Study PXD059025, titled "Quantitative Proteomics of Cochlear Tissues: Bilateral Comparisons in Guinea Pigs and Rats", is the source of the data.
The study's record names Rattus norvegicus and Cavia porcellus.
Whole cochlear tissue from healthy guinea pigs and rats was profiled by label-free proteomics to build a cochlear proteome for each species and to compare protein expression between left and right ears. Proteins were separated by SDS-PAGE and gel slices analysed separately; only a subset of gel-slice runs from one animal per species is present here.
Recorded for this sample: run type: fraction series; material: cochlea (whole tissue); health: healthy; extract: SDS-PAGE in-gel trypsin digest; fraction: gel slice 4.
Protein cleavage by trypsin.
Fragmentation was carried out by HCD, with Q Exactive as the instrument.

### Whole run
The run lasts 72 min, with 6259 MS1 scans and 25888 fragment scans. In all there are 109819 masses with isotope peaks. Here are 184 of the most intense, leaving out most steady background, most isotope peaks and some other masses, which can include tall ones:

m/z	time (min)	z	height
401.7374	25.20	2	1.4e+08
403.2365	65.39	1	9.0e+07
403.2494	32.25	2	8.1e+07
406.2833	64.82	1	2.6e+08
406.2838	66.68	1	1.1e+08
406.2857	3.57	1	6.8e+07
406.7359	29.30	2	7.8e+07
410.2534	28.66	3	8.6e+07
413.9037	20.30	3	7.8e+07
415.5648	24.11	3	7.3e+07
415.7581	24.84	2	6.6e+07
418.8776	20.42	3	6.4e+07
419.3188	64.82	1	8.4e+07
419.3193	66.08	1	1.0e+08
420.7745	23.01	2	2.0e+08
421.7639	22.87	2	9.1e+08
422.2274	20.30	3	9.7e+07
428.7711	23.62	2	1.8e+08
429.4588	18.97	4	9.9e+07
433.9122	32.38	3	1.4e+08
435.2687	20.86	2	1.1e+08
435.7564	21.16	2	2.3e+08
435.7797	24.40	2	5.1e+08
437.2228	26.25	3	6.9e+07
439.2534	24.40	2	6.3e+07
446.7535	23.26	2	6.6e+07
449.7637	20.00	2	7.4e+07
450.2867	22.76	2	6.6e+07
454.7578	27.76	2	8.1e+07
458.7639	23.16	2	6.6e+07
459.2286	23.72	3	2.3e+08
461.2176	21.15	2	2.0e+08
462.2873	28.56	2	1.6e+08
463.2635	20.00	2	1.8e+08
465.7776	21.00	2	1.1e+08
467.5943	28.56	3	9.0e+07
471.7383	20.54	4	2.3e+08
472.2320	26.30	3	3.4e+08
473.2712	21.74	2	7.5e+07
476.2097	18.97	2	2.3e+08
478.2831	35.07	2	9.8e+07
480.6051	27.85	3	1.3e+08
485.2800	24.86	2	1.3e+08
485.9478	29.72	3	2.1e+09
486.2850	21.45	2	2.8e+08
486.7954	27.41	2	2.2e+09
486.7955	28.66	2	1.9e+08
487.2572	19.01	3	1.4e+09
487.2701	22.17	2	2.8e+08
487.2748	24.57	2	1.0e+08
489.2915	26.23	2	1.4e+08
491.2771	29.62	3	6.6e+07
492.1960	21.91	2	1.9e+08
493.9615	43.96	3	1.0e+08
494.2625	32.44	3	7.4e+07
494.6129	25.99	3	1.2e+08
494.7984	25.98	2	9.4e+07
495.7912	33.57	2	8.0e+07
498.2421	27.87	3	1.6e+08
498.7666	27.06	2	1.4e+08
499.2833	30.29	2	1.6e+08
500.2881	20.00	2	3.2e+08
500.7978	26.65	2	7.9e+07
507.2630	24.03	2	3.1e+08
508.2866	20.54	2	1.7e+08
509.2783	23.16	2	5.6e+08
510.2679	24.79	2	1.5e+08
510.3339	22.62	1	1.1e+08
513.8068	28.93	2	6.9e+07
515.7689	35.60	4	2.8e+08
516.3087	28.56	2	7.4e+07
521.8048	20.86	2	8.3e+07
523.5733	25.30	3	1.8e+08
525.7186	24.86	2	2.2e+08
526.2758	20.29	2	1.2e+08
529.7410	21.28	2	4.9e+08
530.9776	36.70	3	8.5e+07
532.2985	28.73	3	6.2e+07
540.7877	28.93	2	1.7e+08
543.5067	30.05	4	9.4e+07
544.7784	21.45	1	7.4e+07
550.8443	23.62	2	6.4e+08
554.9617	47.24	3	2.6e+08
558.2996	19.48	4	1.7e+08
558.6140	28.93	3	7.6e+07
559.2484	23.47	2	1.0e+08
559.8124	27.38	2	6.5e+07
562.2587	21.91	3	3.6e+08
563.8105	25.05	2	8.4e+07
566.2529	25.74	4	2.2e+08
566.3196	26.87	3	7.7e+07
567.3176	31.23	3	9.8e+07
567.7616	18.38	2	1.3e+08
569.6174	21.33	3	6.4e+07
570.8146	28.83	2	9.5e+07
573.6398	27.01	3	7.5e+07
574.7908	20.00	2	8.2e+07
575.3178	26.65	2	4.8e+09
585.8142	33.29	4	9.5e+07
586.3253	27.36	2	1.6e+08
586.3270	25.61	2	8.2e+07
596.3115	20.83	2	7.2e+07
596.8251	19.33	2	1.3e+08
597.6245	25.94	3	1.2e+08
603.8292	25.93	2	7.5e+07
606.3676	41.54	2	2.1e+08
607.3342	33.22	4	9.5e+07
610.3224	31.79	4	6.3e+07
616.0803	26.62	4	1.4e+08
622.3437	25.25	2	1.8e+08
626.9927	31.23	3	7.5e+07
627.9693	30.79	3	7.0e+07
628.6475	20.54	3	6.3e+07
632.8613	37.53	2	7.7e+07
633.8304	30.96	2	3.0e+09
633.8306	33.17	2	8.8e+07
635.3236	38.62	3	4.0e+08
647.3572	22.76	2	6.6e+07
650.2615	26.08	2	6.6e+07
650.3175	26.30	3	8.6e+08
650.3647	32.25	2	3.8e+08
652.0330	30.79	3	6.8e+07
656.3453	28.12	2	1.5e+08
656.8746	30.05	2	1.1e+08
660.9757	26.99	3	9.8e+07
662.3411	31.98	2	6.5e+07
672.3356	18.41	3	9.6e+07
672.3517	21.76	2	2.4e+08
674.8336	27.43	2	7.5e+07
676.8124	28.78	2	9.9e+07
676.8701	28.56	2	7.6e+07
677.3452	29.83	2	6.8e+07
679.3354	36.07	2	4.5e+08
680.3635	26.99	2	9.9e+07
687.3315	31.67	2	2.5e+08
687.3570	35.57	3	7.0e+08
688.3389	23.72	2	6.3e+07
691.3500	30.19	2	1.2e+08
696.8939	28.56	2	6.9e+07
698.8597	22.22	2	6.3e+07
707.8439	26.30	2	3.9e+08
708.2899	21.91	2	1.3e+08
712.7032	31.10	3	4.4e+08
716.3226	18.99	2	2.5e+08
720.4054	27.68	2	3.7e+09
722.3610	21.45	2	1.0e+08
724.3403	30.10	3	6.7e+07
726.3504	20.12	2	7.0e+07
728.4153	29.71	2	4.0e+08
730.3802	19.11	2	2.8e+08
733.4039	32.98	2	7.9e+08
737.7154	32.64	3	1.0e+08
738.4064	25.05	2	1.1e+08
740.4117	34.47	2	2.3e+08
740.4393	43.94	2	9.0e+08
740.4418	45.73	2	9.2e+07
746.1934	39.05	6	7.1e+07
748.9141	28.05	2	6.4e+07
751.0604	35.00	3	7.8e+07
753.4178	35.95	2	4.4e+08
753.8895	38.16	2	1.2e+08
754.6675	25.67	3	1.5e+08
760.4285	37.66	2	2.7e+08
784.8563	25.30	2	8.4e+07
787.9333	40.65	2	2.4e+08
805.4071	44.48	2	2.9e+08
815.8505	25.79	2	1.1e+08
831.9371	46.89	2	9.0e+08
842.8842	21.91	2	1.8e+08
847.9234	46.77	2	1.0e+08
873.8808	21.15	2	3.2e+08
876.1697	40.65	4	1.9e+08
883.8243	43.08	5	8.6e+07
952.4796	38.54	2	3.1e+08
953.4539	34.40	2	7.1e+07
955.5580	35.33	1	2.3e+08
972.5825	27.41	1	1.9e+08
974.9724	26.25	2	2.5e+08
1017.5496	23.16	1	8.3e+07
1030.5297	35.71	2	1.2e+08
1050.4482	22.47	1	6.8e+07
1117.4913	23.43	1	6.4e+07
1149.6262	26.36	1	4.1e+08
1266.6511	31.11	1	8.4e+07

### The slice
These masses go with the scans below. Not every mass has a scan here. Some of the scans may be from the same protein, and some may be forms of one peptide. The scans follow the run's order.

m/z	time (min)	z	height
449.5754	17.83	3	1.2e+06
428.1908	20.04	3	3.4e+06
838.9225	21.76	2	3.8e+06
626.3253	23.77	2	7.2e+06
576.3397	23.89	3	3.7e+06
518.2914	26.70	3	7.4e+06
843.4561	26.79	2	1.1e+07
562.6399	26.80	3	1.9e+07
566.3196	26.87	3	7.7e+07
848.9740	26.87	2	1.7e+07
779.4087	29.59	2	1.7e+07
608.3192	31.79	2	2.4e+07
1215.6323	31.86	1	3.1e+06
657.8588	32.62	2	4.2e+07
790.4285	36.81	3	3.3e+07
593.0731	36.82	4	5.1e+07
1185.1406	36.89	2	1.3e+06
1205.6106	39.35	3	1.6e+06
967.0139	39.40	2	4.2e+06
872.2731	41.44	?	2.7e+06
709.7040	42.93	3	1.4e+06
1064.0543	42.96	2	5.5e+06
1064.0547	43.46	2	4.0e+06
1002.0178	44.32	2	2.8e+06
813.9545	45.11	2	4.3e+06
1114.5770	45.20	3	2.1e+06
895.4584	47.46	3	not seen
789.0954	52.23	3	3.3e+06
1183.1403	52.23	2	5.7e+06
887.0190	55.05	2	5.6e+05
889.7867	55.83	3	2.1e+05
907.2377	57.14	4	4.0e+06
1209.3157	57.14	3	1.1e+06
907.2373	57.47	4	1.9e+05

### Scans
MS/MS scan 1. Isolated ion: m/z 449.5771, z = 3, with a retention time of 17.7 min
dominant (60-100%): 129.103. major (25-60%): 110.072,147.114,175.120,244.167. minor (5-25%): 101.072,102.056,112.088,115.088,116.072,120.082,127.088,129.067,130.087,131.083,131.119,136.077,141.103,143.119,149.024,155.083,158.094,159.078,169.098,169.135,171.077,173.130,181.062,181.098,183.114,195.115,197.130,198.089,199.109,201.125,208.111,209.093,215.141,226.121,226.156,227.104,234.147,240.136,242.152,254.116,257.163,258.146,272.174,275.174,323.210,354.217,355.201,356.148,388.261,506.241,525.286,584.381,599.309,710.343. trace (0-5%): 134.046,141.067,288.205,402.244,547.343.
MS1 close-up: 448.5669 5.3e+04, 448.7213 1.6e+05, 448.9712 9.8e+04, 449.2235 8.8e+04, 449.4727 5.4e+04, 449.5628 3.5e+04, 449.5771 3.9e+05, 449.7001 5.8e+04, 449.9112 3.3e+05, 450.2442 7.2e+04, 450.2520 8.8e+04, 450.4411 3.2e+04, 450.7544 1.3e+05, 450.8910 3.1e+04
Candidates, best first:
1) EPAPPKQPEEPK: 0.90
Peak identities:
immonium Q	101.072
a(1)	102.056
y(1)-H2O	129.103
y(1)-NH3	130.087
y(1)	147.114
a(2)	199.109
b(2)-H2O	209.093
y(2)-H2O	226.156
b(2)	227.104
y(2)	244.167
PPK internal	323.210
PKQ internal	354.217
y(3)-H2O	355.201
PEE internal	356.148
y(9)++	525.286
y(5)	599.309
y(6)-NH3	710.343

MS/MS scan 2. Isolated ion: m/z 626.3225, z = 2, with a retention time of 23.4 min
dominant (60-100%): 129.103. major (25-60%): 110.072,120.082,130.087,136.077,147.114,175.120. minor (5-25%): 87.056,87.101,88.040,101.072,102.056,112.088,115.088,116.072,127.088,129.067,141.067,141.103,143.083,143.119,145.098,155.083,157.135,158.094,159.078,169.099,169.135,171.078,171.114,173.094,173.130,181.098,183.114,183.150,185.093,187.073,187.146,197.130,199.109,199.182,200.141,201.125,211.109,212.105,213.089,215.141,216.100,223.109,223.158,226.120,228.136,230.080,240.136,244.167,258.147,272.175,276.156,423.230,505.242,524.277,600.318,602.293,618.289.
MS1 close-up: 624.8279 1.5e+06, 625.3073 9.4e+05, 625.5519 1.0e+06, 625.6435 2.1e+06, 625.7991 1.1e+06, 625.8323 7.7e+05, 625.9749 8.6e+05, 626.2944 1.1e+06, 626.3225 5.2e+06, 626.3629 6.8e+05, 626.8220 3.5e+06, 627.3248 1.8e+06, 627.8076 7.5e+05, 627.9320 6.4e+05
Candidates, best first:
1) LNDGSQITFEK: 0.80
2) another sequence or form: 0.20
Peak identities:
immonium N	87.056
immonium D	88.040
immonium Q	101.072
immonium E	102.056
immonium F	120.082
y(1)-H2O	129.103
y(1)-NH3	130.087
y(1)	147.114
a(2)	200.141
b(2)-NH3	211.109
b(2)	228.136
y(2)-H2O	258.147
y(2)	276.156
y(3)	423.230
y(4)	524.277

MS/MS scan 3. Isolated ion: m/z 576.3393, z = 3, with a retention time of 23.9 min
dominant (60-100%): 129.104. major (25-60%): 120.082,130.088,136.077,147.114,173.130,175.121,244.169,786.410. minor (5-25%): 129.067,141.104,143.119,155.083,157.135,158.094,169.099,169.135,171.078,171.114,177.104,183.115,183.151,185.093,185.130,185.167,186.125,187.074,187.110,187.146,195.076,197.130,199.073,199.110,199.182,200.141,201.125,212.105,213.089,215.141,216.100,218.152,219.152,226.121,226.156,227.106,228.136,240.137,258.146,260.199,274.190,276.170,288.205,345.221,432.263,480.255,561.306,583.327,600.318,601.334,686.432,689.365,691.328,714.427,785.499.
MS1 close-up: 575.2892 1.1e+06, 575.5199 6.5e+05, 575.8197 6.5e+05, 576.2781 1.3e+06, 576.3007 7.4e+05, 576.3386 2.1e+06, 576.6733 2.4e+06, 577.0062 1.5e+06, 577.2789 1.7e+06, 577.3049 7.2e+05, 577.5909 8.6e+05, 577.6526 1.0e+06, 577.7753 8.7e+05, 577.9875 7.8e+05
Candidates, best first:
1) RTEITIVKPQESGLR: 0.99
Peak identities:
y(1)-NH3	158.094
y(1)	175.121
y(2)	288.205
y(3)	345.221
y(4)	432.263
y(5)	561.306
b(5)-H2O	583.327
b(5)	601.334
y(6)	689.365
b(6)	714.427
y(7)	786.410

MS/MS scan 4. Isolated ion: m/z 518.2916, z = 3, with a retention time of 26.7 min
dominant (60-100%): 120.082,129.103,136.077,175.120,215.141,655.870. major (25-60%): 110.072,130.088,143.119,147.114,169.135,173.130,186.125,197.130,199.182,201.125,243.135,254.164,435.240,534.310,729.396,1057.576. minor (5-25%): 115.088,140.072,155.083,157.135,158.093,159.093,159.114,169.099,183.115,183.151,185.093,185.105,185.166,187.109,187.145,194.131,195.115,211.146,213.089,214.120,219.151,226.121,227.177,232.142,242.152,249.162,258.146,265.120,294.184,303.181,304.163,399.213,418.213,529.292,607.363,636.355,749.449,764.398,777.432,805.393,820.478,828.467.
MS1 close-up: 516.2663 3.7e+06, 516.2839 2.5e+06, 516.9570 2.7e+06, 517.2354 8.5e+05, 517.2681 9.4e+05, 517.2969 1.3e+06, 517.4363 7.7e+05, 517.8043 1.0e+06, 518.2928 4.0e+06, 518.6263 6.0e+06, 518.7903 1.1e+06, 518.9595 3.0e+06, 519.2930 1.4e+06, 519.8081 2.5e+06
Candidates, best first:
1) LEPRPPVTEVPYR: 0.99
Peak identities:
immonium Y	136.077
y(1)-NH3	158.093
y(1)	175.120
a(2)	215.141
b(2)	243.135
PPV internal	294.184
y(3)-NH3	418.213
y(3)	435.240
y(9)++	529.292
y(4)	534.310
y(11)++	655.870
y(6)	764.398
y(9)	1057.576

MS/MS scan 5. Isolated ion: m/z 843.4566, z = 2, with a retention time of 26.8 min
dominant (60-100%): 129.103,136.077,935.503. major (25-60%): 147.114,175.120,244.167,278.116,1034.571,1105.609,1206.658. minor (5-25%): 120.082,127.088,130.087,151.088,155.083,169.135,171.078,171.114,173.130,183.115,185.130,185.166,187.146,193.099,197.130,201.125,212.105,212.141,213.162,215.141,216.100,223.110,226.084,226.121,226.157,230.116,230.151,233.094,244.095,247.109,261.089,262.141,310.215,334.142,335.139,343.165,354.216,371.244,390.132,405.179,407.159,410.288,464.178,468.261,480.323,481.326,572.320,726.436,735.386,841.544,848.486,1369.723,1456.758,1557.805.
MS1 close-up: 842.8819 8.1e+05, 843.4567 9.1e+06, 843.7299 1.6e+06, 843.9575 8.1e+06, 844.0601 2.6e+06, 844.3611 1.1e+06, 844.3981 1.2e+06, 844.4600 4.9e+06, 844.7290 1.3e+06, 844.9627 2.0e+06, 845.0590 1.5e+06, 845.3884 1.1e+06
Candidates, best first:
1) KTSYTAVSLYSNPVR: 0.99
Peak identities:
immonium Y	136.077
PV-CO internal	169.135
AV internal	171.114
SL-CO internal	173.130
y(1)	175.120
SL-H2O internal	183.115
PV internal	197.130
SL internal	201.125
NP internal	212.105
b(2)-H2O	212.141
b(2)	230.151
y(3)-NH3	354.216
y(3)	371.244
y(4)-NH3	468.261
y(5)	572.320
y(6)	735.386
y(8)	935.503
y(9)	1034.571
y(10)	1105.609
y(11)	1206.658
y(12)	1369.723
y(13)	1456.758
y(14)	1557.805

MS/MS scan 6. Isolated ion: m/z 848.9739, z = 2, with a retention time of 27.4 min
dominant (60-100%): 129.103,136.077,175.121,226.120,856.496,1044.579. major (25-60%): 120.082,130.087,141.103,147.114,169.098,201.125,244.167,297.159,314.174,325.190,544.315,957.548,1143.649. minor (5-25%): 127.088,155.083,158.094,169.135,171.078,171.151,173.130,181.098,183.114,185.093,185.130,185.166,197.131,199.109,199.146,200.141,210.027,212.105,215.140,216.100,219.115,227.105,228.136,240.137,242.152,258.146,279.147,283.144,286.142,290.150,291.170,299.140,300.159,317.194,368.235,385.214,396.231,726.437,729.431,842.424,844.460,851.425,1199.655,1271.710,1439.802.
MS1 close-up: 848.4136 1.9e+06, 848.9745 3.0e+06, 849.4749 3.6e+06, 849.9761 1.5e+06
Candidates, best first:
1) VVDALGNAIDGKGPVGSK: 0.99
Peak identities:
y(1)-H2O	129.103
y(1)-NH3	130.087
y(1)	147.114
a(2)	171.151
b(2)	199.146
y(3)	291.170
b(3)	314.174
b(4)	385.214
y(6)	544.315
y(8)	729.431
y(9)	844.460
y(10)	957.548
y(13)	1199.655

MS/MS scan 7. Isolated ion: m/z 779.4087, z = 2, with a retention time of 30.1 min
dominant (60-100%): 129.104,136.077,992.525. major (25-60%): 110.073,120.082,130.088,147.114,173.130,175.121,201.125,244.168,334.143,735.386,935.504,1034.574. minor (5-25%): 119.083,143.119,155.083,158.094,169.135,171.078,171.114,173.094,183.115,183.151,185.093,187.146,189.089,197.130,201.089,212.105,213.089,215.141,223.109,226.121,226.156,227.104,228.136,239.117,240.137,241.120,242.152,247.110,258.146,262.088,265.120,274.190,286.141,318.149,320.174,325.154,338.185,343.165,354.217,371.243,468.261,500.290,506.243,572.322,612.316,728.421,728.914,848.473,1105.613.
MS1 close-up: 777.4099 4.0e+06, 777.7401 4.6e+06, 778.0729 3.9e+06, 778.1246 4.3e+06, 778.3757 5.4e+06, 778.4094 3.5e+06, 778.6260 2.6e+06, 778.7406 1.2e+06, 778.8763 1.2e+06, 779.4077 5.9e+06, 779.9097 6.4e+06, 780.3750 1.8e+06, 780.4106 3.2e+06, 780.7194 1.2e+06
Against scan 5, the neutral mass is about 128.10 Da lighter. Recurring here: scan 5's y(1), y(3), y(5), y(6), y(8), y(9) and y(10).
Candidates, best first:
1) TSYTAVSLYSNPVR: 0.99
Peak identities:
immonium Y	136.077
y(1)-NH3	158.094
b(2)-H2O	171.078
y(1)	175.121
b(2)	189.089
AVS-H2O internal	240.137
AVS internal	258.146
y(2)	274.190
b(3)-H2O	334.143
y(3)-NH3	354.217
y(3)	371.243
y(4)-NH3	468.261
y(5)	572.322
y(6)	735.386
y(7)	848.473
y(8)	935.504
y(9)	1034.574
y(10)	1105.613

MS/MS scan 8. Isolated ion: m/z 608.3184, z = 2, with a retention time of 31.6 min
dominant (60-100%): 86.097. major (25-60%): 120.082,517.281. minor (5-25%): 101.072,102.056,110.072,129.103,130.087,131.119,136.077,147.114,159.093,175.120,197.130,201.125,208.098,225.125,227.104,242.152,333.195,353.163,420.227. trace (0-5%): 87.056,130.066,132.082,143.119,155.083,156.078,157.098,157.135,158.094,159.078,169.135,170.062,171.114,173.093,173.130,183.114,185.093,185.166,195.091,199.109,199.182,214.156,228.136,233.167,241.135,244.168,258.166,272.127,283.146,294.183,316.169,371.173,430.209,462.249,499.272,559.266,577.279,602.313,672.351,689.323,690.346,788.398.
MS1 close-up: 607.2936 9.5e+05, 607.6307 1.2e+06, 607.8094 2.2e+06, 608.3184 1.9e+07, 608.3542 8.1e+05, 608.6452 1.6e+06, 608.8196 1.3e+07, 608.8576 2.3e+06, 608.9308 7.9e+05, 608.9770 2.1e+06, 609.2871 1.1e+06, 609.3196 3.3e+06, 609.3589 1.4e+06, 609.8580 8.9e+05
Candidates, best first:
1) IQWVGDPSWK: 0.99
Peak identities:
immonium L/I	86.097
immonium Q	101.072
y(1)-H2O	129.103
y(1)-NH3	130.087
y(1)	147.114
VG internal	157.098
immonium W	159.093
PS internal	185.093
a(2)	214.156
b(2)-NH3	225.125
b(2)	242.152
VGD internal	272.127
y(2)-NH3	316.169
y(2)	333.195
PSW-H2O internal	353.163
PSW internal	371.173
y(3)	420.227
y(4)-H2O	499.272
y(4)	517.281
y(7)	788.398

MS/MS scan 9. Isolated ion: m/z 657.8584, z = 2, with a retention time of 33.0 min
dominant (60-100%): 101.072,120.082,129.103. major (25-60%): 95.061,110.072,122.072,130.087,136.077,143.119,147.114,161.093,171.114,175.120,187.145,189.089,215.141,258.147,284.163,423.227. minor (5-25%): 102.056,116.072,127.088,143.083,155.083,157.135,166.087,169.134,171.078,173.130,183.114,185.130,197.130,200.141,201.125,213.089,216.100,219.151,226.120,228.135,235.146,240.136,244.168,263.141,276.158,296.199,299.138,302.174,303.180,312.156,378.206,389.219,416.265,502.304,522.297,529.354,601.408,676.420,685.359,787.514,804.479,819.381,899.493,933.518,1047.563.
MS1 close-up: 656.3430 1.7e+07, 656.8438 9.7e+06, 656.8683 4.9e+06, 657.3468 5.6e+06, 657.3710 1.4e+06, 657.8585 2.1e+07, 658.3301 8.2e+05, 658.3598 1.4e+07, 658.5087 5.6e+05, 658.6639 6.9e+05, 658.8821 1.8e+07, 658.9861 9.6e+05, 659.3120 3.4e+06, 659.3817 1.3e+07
Candidates, best first:
1) TSQVTLYVFEK: 0.99
Peak identities:
immonium Q	101.072
immonium E	102.056
immonium F	120.082
y(1)-H2O	129.103
y(1)-NH3	130.087
immonium Y	136.077
y(1)	147.114
a(2)	161.093
b(2)-H2O	171.078
b(2)	189.089
y(2)-H2O	258.147
y(2)	276.158
b(3)-H2O	299.138
TLY internal	378.206
y(3)	423.227
y(4)	522.297
y(5)	685.359
y(7)	899.493

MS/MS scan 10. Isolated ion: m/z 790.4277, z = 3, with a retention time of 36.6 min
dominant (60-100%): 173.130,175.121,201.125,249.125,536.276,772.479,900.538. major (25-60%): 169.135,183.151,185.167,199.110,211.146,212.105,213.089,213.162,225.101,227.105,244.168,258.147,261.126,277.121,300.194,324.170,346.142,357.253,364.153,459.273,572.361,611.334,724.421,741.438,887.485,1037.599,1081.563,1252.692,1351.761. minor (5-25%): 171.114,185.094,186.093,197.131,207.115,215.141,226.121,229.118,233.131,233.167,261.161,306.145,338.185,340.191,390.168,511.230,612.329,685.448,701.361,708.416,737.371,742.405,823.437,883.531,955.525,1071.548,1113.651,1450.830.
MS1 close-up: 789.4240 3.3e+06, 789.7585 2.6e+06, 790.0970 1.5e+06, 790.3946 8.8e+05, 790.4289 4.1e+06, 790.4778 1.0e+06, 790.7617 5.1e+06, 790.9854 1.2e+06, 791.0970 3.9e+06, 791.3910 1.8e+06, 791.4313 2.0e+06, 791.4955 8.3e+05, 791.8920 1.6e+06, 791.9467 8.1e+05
Candidates, best first:
1) FESAFLSHVVSQHQSLLGNIR: 0.99
Peak identities:
y(1)	175.121
a(2)	249.125
b(2)	277.121
SHV internal	324.170
LSH internal	338.185
b(3)-H2O	346.142
b(3)	364.153
y(4)	459.273
y(5)	572.361
y(6)	685.448
y(7)	772.479
y(8)	900.538
y(9)	1037.599
y(11)	1252.692
y(12)	1351.761
y(13)	1450.830

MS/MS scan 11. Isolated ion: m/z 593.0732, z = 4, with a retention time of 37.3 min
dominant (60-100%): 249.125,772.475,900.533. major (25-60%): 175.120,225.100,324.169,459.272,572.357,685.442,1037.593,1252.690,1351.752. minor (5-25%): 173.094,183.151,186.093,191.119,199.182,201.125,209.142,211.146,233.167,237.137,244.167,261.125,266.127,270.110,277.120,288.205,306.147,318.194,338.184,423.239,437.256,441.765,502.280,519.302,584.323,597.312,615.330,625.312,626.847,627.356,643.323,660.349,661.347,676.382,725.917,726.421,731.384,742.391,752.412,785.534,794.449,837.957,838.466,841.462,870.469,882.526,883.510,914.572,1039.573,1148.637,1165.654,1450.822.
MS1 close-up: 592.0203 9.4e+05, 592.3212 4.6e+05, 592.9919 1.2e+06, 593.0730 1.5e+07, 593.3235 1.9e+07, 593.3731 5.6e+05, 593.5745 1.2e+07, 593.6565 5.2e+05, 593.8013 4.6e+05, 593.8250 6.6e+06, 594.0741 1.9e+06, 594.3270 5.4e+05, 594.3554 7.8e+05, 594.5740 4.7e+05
The same neutral mass as scan 10, at another charge. Recurring here: scan 10's y(5), y(6), y(7), y(8), y(9), y(11), y(12) and y(13).
Candidates, best first:
1) FESAFLSHVVSQHQSLLGNIR: 0.99
Peak identities:
y(1)	175.120
LS internal	201.125
HV-CO internal	209.142
SH internal	225.100
HV internal	237.137
a(2)	249.125
QH internal	266.127
b(2)	277.120
y(2)	288.205
SAF internal	306.147
SHV internal	324.169
LSH internal	338.184
SHVV internal	423.239
LSHV internal	437.256
y(8)-H2O++	441.765
y(4)	459.272
y(18)++++	502.280
y(9)++	519.302
y(5)	572.357
y(11)++	626.847
y(12)++	676.382
y(6)	685.442
y(13)++	725.917
y(13)++ iso1	726.421
y(7)	772.475
y(14)++	794.449
y(15)++	837.957
y(15)++ iso1	838.466
y(8)-H2O	882.526
y(8)-NH3	883.510
y(8)	900.533
y(9)	1037.593
y(10)-NH3	1148.637
y(10)	1165.654
y(11)	1252.690
y(12)	1351.752
y(13)	1450.822

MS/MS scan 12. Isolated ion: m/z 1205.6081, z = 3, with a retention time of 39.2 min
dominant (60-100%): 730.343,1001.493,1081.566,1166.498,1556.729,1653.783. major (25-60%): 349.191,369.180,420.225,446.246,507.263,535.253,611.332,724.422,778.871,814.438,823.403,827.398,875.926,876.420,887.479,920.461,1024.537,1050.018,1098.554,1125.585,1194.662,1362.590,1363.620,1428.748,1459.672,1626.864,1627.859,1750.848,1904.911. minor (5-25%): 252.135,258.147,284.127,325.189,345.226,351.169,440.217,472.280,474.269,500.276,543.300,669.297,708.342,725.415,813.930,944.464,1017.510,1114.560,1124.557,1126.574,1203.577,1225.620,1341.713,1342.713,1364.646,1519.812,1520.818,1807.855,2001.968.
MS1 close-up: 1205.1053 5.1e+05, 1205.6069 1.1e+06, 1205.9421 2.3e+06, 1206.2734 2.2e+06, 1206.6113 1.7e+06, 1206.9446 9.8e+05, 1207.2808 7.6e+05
Candidates, best first:
1) ELSGLPSGPSVGSGPPPPPPGPPPPPVPTSSGSDDSASR: 0.90
Peak identities:
GPP internal	252.135
LSG internal	258.147
GPPP internal	349.191
b(4)-H2O	369.180
y(4)	420.225
PPPPG internal	446.246
a(5)	472.280
b(5)	500.276
y(5)	535.253
PPPPPG internal	543.300
y(15)++	730.343
y(16)++	778.871
y(17)++	827.398
y(18)++	875.926
y(18)++ iso1	876.420
y(20)-NH3++	944.464
y(21)++	1001.493
b(11)	1024.537
y(22)++	1050.018
b(12)	1081.566
y(23)++	1098.554
y(12)	1166.498
b(14)	1225.620
y(15)	1459.672
y(16)	1556.729
y(17)	1653.783
y(18)	1750.848
y(19)	1807.855
y(20)	1904.911
y(21)	2001.968

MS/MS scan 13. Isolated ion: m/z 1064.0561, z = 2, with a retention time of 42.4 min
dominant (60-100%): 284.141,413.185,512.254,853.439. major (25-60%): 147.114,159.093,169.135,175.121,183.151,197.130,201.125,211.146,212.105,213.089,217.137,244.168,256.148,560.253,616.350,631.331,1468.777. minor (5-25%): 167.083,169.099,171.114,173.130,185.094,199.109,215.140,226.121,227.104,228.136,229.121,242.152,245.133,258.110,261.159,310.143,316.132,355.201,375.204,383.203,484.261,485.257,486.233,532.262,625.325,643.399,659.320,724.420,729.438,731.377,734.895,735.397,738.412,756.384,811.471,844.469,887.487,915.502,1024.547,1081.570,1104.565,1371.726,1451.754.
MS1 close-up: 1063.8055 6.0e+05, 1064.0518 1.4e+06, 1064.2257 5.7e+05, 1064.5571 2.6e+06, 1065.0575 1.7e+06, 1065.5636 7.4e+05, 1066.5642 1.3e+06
Candidates, best first:
1) VPWEFPPDTTLLDLQNNK: 0.99
Peak identities:
y(1)	147.114
immonium W	159.093
a(2)	169.135
b(2)	197.130
y(2)	261.159
PPD internal	310.143
y(3)	375.204
PWE internal	413.185
a(4)	484.261
y(4)-NH3	486.233
b(4)	512.254
PWEF internal	560.253
y(5)	616.350
PPDTTL internal	625.325
a(5)	631.331
b(5)	659.320
y(6)	731.377
y(13)++	734.895
y(13)++ iso1	735.397
b(6)	756.384
y(7)	844.469
b(7)	853.439
y(12)	1371.726
y(13)-NH3	1451.754
y(13)	1468.777

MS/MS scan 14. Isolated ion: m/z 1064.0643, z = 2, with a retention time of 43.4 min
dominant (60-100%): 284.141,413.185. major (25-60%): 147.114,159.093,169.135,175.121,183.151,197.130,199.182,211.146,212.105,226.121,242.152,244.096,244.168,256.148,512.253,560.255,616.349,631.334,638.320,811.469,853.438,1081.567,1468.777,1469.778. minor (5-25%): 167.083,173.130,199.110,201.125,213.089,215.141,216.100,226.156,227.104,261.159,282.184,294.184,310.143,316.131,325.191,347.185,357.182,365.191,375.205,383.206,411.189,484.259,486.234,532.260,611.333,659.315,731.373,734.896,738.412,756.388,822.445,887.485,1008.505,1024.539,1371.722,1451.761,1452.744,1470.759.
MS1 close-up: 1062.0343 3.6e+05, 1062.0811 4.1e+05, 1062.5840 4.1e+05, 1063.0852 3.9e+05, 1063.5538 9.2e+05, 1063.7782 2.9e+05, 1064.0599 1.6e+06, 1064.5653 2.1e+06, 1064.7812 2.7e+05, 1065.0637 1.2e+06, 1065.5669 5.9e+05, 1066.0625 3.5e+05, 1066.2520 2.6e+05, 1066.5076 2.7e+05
Same precursor as scan 13. Shared peaks include scan 13's y(1), y(2), y(3), y(5), y(6), y(12), y(13) and y(13)++.
Candidates, best first:
1) VPWEFPPDTTLLDLQNNK: 0.90
Peak identities:
y(1)	147.114
immonium W	159.093
a(2)	169.135
b(2)	197.130
y(2)	261.159
PPD internal	310.143
DLQ internal	357.182
b(3)-H2O	365.191
y(3)	375.205
b(3)	383.206
PPDT internal	411.189
PWE internal	413.185
a(4)	484.259
y(4)-NH3	486.234
b(4)	512.253
PWEF internal	560.255
y(5)	616.349
a(5)	631.334
b(5)	659.315
y(6)	731.373
y(13)++	734.896
b(6)	756.388
b(7)	853.438
y(12)	1371.722
y(13)-NH3	1451.761
y(13)	1468.777
y(13) iso1	1469.778

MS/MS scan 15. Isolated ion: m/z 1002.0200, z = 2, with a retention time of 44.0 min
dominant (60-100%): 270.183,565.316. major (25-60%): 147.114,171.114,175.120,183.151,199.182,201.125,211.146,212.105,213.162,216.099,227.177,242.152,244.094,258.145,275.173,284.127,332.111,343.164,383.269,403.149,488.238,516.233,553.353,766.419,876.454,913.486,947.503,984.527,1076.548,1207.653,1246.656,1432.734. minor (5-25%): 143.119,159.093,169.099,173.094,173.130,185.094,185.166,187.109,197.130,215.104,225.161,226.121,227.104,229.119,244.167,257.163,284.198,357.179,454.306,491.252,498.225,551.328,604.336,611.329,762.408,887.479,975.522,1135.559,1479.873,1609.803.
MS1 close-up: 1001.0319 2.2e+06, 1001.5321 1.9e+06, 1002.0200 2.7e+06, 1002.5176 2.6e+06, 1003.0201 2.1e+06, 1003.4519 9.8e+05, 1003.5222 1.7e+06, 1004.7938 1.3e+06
Candidates, best first:
1) ATDDIIVNWVNGTLSEAGK: 0.99
Peak identities:
y(1)	147.114
immonium W	159.093
b(2)	173.094
y(2)-NH3	187.109
y(3)-H2O	257.163
y(3)-NH3	258.145
y(3)	275.173
b(4)	403.149
a(5)	488.238
y(5)	491.252
b(5)-H2O	498.225
b(5)	516.233
y(6)	604.336
y(8)	762.408
y(9)	876.454
y(10)	975.522
Another precursor seems to contribute: LIQDVWGIEGPIDAAFTR (2+), giving y(1) 175.120, b(2) 227.177, y(5) 565.316, y(9) 947.503, y(10) 1076.548, y(12) 1246.656, y(13) 1432.734

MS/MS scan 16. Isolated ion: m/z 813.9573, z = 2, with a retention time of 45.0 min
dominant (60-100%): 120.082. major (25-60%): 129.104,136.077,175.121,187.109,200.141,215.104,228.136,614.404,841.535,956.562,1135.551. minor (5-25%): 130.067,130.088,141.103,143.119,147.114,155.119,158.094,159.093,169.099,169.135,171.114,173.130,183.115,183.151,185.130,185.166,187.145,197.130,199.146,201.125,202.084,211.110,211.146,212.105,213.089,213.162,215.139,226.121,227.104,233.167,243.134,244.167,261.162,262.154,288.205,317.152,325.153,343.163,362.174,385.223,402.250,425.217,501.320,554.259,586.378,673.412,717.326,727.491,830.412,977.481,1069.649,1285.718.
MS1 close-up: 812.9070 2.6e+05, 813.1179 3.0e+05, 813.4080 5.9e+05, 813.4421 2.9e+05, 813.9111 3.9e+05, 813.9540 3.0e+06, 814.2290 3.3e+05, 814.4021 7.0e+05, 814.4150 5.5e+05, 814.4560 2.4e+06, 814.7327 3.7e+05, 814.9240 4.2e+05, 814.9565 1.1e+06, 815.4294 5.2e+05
Candidates, best first:
1) NLNSEIDNILVNLR: 0.99
Peak identities:
y(1)-NH3	158.094
y(1)	175.121
a(2)	200.141
b(2)-NH3	211.110
b(2)	228.136
y(2)	288.205
b(3)-NH3	325.153
IDN internal	343.163
y(3)-NH3	385.223
y(3)	402.250
y(4)	501.320
y(5)	614.404
y(6)	727.491
y(7)	841.535
y(8)	956.562
y(9)	1069.649
y(11)	1285.718

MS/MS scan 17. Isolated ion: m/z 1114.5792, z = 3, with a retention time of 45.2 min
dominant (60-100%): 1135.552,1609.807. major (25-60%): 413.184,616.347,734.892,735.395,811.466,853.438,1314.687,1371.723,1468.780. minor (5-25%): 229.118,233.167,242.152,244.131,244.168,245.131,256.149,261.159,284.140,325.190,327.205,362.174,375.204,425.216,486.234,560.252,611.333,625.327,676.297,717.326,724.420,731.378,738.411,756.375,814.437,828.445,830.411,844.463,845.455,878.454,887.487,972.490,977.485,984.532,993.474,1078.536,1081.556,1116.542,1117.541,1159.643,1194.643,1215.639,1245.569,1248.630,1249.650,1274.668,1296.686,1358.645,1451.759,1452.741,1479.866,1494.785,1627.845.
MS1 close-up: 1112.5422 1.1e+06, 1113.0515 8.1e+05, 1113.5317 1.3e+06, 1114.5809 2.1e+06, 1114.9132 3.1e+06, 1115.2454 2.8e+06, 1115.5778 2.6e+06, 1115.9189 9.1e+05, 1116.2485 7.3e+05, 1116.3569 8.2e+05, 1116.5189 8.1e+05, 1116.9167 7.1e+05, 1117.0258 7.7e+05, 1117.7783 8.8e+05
Compared with scan 14, this peptide measures about 1214.60 Da heavier. Recurring here: scan 14's y(2), y(3), y(5), y(6), y(12), y(13) and y(13)++.
Candidates, best first:
1) VVQC[Carbamidomethyl]SDLGLDKVPWEFPPDTTLLDLQNNK: 0.90
Peak identities:
y(2)-NH3	244.131
y(2)	261.159
b(3)	327.205
y(3)	375.204
PWE internal	413.184
y(4)-NH3	486.234
PWEF internal	560.252
y(5)	616.347
PPDTTL internal	625.327
y(6)	731.378
y(13)++	734.892
y(13)++ iso1	735.395
y(7)	844.463
b(9)	972.490
b(17)-NH3++	977.485
y(28)+++	1081.556
y(10)	1159.643
y(11)	1274.668
b(12)-H2O	1296.686
b(12)	1314.687
y(12)	1371.723
y(13)-NH3	1451.759
y(13)	1468.780

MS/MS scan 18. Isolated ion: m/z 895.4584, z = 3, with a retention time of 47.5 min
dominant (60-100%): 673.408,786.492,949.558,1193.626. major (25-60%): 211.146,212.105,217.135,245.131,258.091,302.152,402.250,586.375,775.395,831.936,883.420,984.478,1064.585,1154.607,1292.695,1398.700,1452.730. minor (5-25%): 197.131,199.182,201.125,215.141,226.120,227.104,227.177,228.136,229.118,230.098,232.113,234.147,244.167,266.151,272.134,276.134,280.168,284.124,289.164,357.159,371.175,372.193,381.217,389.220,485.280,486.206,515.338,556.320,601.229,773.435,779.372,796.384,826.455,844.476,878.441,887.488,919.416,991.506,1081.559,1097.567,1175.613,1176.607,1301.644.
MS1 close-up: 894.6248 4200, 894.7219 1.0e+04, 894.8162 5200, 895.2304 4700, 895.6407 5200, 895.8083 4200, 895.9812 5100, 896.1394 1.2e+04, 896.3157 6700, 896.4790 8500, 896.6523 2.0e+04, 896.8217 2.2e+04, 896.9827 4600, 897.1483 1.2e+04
Candidates, best first:
1) QFLLAAEAVDDIPFGITSNSDVFSK: 0.90
Peak identities:
y(2)	234.147
b(2)	276.134
b(3)-NH3	372.193
y(3)	381.217
b(3)	389.220
b(4)-NH3	485.280
b(5)-NH3	556.320
b(7)	773.435
y(7)-NH3	779.372
y(7)	796.384
b(8)-H2O	826.455
b(8)	844.476
y(8)	883.420
y(9)	984.478
y(10)	1097.567
y(12)	1301.644
y(13)	1398.700

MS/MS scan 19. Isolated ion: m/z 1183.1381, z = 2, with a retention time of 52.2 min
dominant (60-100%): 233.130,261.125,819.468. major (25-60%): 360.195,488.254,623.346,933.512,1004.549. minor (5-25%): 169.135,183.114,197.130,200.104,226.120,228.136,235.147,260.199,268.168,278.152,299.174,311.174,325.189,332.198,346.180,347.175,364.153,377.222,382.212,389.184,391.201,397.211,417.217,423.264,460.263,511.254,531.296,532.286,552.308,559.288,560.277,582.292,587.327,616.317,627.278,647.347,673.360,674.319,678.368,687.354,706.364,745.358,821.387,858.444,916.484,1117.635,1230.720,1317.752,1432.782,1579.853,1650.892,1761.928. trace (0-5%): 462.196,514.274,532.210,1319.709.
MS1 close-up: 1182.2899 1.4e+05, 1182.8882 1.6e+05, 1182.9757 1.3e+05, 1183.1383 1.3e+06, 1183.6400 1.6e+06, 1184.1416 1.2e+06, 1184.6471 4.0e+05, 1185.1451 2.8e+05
Candidates, best first:
1) GAVPYVQAFDSLLANPVAEYLK: 0.99
Peak identities:
b(3)	228.136
y(2)	260.199
AVP internal	268.168
VQA internal	299.174
NPV internal	311.174
b(4)	325.189
QAF internal	347.175
VPY internal	360.195
AEY internal	364.153
ANPV internal	382.212
YVQ internal	391.201
PVAE internal	397.211
y(3)	423.264
b(5)	488.254
y(4)	552.308
PYVQA internal	559.288
PVAEY internal	560.277
b(6)	587.327
y(5)	623.346
PVAEYL internal	673.360
PYVQAF internal	706.364
y(7)	819.468
y(8)-NH3	916.484
y(8)	933.512
y(9)	1004.549
y(10)	1117.635
y(11)	1230.720
y(12)	1317.752
y(13)	1432.782
y(14)	1579.853
y(15)	1650.892
y(16)-NH3	1761.928

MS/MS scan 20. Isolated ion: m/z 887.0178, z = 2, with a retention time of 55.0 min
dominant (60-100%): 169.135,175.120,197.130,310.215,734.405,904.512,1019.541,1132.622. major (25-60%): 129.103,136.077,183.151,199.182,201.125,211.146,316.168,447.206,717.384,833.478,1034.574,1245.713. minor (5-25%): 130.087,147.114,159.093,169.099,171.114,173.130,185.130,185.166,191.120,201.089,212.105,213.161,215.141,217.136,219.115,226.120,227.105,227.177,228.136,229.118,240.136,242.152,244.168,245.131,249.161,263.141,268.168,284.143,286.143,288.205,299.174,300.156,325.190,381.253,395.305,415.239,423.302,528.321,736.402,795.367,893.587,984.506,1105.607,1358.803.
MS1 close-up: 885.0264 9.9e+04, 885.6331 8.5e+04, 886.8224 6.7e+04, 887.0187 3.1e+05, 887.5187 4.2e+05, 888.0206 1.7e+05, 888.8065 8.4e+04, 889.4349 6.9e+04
Candidates, best first:
1) AFPVLLLDAVPWYLR: 0.99
Peak identities:
immonium Y	136.077
immonium W	159.093
y(1)	175.120
a(2)	191.120
b(2)	219.115
AVP internal	268.168
DAV internal	286.143
y(2)	288.205
LDA internal	300.156
PVL internal	310.215
b(3)	316.168
b(4)	415.239
PVLL internal	423.302
PWY internal	447.206
b(5)	528.321
y(5)-NH3	717.384
y(5)	734.405
y(6)	833.478
y(7)	904.512
y(8)	1019.541
y(9)	1132.622
y(10)	1245.713
y(11)	1358.803

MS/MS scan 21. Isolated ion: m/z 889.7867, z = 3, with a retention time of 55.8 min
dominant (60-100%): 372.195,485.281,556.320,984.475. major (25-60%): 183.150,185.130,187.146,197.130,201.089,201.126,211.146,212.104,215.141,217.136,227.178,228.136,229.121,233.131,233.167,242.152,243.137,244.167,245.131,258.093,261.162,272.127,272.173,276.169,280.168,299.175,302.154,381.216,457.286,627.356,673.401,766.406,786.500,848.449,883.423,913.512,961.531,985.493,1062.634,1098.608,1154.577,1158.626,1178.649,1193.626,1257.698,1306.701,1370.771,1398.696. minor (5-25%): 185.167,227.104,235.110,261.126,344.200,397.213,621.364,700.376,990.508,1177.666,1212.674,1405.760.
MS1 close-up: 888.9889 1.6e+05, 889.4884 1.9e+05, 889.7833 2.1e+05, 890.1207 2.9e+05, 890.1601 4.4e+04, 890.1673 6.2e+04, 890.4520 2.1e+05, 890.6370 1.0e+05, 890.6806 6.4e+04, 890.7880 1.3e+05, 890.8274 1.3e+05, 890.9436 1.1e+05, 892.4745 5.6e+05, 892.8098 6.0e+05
Compared with scan 18, this peptide measures about 17.02 Da lighter. Recurring here: scan 18's y(3), y(8), y(9) and y(13). Shifted by that mass: that scan's b(3) to 372.195.
Candidates, best first:
1) [Gln->pyro-Glu]-QFLLAAEAVDDIPFGITSNSDVFSK: 0.90
Peak identities:
AAE internal	272.127
PFG internal	302.154
a(3)	344.200
b(3)	372.195
y(3)	381.216
a(4)	457.286
b(4)	485.281
b(5)	556.320
b(6)	627.356
y(8)	883.423
y(9)	984.475
y(11)	1154.577
y(13)	1398.696

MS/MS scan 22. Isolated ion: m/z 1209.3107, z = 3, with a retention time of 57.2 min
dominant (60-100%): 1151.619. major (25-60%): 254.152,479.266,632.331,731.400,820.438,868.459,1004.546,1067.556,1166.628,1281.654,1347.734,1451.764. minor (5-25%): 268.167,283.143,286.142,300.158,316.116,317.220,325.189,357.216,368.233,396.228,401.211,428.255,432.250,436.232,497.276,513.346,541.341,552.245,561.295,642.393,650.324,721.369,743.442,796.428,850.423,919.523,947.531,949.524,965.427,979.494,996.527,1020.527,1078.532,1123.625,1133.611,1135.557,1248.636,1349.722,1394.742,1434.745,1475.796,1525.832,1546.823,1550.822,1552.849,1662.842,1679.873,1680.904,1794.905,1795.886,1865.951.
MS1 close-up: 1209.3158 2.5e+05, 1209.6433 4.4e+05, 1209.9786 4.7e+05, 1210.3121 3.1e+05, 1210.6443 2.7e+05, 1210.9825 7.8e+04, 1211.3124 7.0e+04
Candidates, best first:
1) KLDALTTGFGFPVGAATLADEVGIDVAQHVAEDLGK: 0.99
Peak identities:
PVG internal	254.152
EVG internal	286.142
LDA internal	300.158
ADE internal	316.116
y(3)	317.220
PVGA internal	325.189
b(3)	357.216
PVGAA internal	396.228
b(4)	428.255
y(4)	432.250
VAQH internal	436.232
PVGAAT internal	497.276
a(5)	513.346
b(5)	541.341
y(5)	561.295
y(6)	632.331
b(6)	642.393
y(7)	731.400
b(7)	743.442
y(8)	868.459
b(9)	947.531
y(9)-NH3	979.494
y(9)	996.527
b(10)	1004.546
y(10)	1067.556
a(11)	1123.625
b(11)-H2O	1133.611
b(11)	1151.619
y(11)	1166.628
y(12)	1281.654
b(13)	1347.734
y(13)	1394.742
y(14)-NH3	1434.745
y(14)	1451.764
b(15)	1475.796
b(16)	1546.823
y(15)	1550.822
y(16)-NH3	1662.842
y(16)	1679.873
y(17)	1794.905
y(18)	1865.951

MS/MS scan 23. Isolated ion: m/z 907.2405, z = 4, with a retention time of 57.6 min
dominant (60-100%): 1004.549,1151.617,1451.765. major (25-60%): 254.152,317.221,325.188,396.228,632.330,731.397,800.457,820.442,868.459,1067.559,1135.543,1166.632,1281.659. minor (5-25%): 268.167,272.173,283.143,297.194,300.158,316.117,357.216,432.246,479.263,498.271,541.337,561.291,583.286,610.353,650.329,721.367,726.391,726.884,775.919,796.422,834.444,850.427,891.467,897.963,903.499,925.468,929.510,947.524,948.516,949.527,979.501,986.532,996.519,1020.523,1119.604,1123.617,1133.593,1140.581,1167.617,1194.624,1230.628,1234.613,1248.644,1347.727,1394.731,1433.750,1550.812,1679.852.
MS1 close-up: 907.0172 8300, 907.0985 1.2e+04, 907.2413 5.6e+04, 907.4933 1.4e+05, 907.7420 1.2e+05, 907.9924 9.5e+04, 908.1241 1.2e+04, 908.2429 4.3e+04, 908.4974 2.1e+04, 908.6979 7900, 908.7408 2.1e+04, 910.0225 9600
Same neutral mass as scan 22, in a different charge state and at about the same time. Shared peaks include scan 22's y(9), y(10), y(11), y(12), y(13), y(14), y(15) and y(16).
Candidates, best first:
1) KLDALTTGFGFPVGAATLADEVGIDVAQHVAEDLGK: 0.99
Peak identities:
PVG internal	254.152
LDA internal	300.158
ADE internal	316.117
y(3)	317.221
PVGA internal	325.188
b(3)	357.216
PVGAA internal	396.228
y(4)	432.246
b(5)	541.337
y(5)	561.291
y(6)	632.330
y(14)++	726.391
y(7)	731.397
y(15)++	775.919
b(8)	800.457
y(8)	868.459
y(17)++	897.963
b(9)-H2O	929.510
b(9)	947.524
y(9)-NH3	979.501
b(10)-H2O	986.532
y(9)	996.519
b(10)	1004.549
y(10)	1067.559
a(11)	1123.617
b(11)-H2O	1133.593
b(11)	1151.617
y(11)	1166.632
b(25)++	1230.628
y(12)	1281.659
b(13)	1347.727
y(13)	1394.731
y(14)-H2O	1433.750
y(14)	1451.765
y(15)	1550.812
y(16)	1679.852

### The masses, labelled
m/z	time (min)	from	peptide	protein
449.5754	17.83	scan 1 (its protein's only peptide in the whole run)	EPAPPKQPEEPK	Psap (rests on one peptide)
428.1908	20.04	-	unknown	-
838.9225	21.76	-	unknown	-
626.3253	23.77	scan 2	LNDGSQITFEK (uncertain)	Aifm1, if the peptide is right
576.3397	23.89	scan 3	RTEITIVKPQESGLR	Septin9
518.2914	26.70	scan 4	LEPRPPVTEVPYR	Septin9
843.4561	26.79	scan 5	KTSYTAVSLYSNPVR	Dcn
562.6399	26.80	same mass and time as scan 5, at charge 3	KTSYTAVSLYSNPVR	Dcn
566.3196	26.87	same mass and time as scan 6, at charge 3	VVDALGNAIDGKGPVGSK	Atp5f1a
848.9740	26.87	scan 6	VVDALGNAIDGKGPVGSK	Atp5f1a
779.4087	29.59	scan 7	TSYTAVSLYSNPVR	Dcn
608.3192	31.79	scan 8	IQWVGDPSWK	Mpz
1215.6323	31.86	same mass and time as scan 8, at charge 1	IQWVGDPSWK	Mpz
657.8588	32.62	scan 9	TSQVTLYVFEK	Mpz
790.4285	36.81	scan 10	FESAFLSHVVSQHQSLLGNIR	Atp5f1a
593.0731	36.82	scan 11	FESAFLSHVVSQHQSLLGNIR	Atp5f1a
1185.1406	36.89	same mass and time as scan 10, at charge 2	FESAFLSHVVSQHQSLLGNIR	Atp5f1a
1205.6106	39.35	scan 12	ELSGLPSGPSVGSGPPPPPPGPPPPPVPTSSGSDDSASR	Cap1
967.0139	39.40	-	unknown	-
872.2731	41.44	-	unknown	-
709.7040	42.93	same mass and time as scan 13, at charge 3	VPWEFPPDTTLLDLQNNK	Dcn
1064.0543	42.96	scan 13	VPWEFPPDTTLLDLQNNK	Dcn
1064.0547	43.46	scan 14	VPWEFPPDTTLLDLQNNK	Dcn
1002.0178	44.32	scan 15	ATDDIIVNWVNGTLSEAGK	Pls3
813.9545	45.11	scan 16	NLNSEIDNILVNLR	Hadha
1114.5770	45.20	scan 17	VVQC[Carbamidomethyl]SDLGLDKVPWEFPPDTTLLDLQNNK	Dcn
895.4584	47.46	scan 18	QFLLAAEAVDDIPFGITSNSDVFSK	P4hb
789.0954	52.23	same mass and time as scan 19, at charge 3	GAVPYVQAFDSLLANPVAEYLK	Cap1
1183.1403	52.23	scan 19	GAVPYVQAFDSLLANPVAEYLK	Cap1
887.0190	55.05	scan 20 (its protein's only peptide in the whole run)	AFPVLLLDAVPWYLR	Pigt (rests on one peptide)
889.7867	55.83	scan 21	[Gln->pyro-Glu]-QFLLAAEAVDDIPFGITSNSDVFSK	P4hb
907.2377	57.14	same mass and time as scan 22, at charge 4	KLDALTTGFGFPVGAATLADEVGIDVAQHVAEDLGK	Hadha
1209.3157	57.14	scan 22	KLDALTTGFGFPVGAATLADEVGIDVAQHVAEDLGK	Hadha
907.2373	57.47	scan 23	KLDALTTGFGFPVGAATLADEVGIDVAQHVAEDLGK	Hadha

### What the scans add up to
- Scans 3 and 4: 2 peptides of Septin-9 (Septin9, Q9QZR6). These scans cover residues 132-146 and 205-217 of its 564 residues.
- Scans 5, 7, 13, 14 and 17: 4 peptides of Decorin (Dcn, Q01129). These scans cover residues 59-87 and 316-330 of its 354 residues.
- Scans 6, 10 and 11: 2 peptides of ATP synthase F(1) complex subunit alpha, mitochondrial (Atp5f1a, P15999). These scans cover residues 150-167 and 507-527 of its 553 residues.
- Scans 8 and 9: 2 peptides of Myelin protein P0 (Mpz, P06907). These scans cover residues 99-108 and 139-149 of its 248 residues.
- Scans 12 and 19: 2 peptides of Adenylyl cyclase-associated protein 1 (Cap1, Q08163). These scans cover residues 38-59 and 215-253 of its 474 residues.
- Scans 16, 22 and 23: 2 peptides of Trifunctional enzyme subunit alpha, mitochondrial (Hadha, Q64428). These scans cover residues 570-605 and 647-660 of its 763 residues.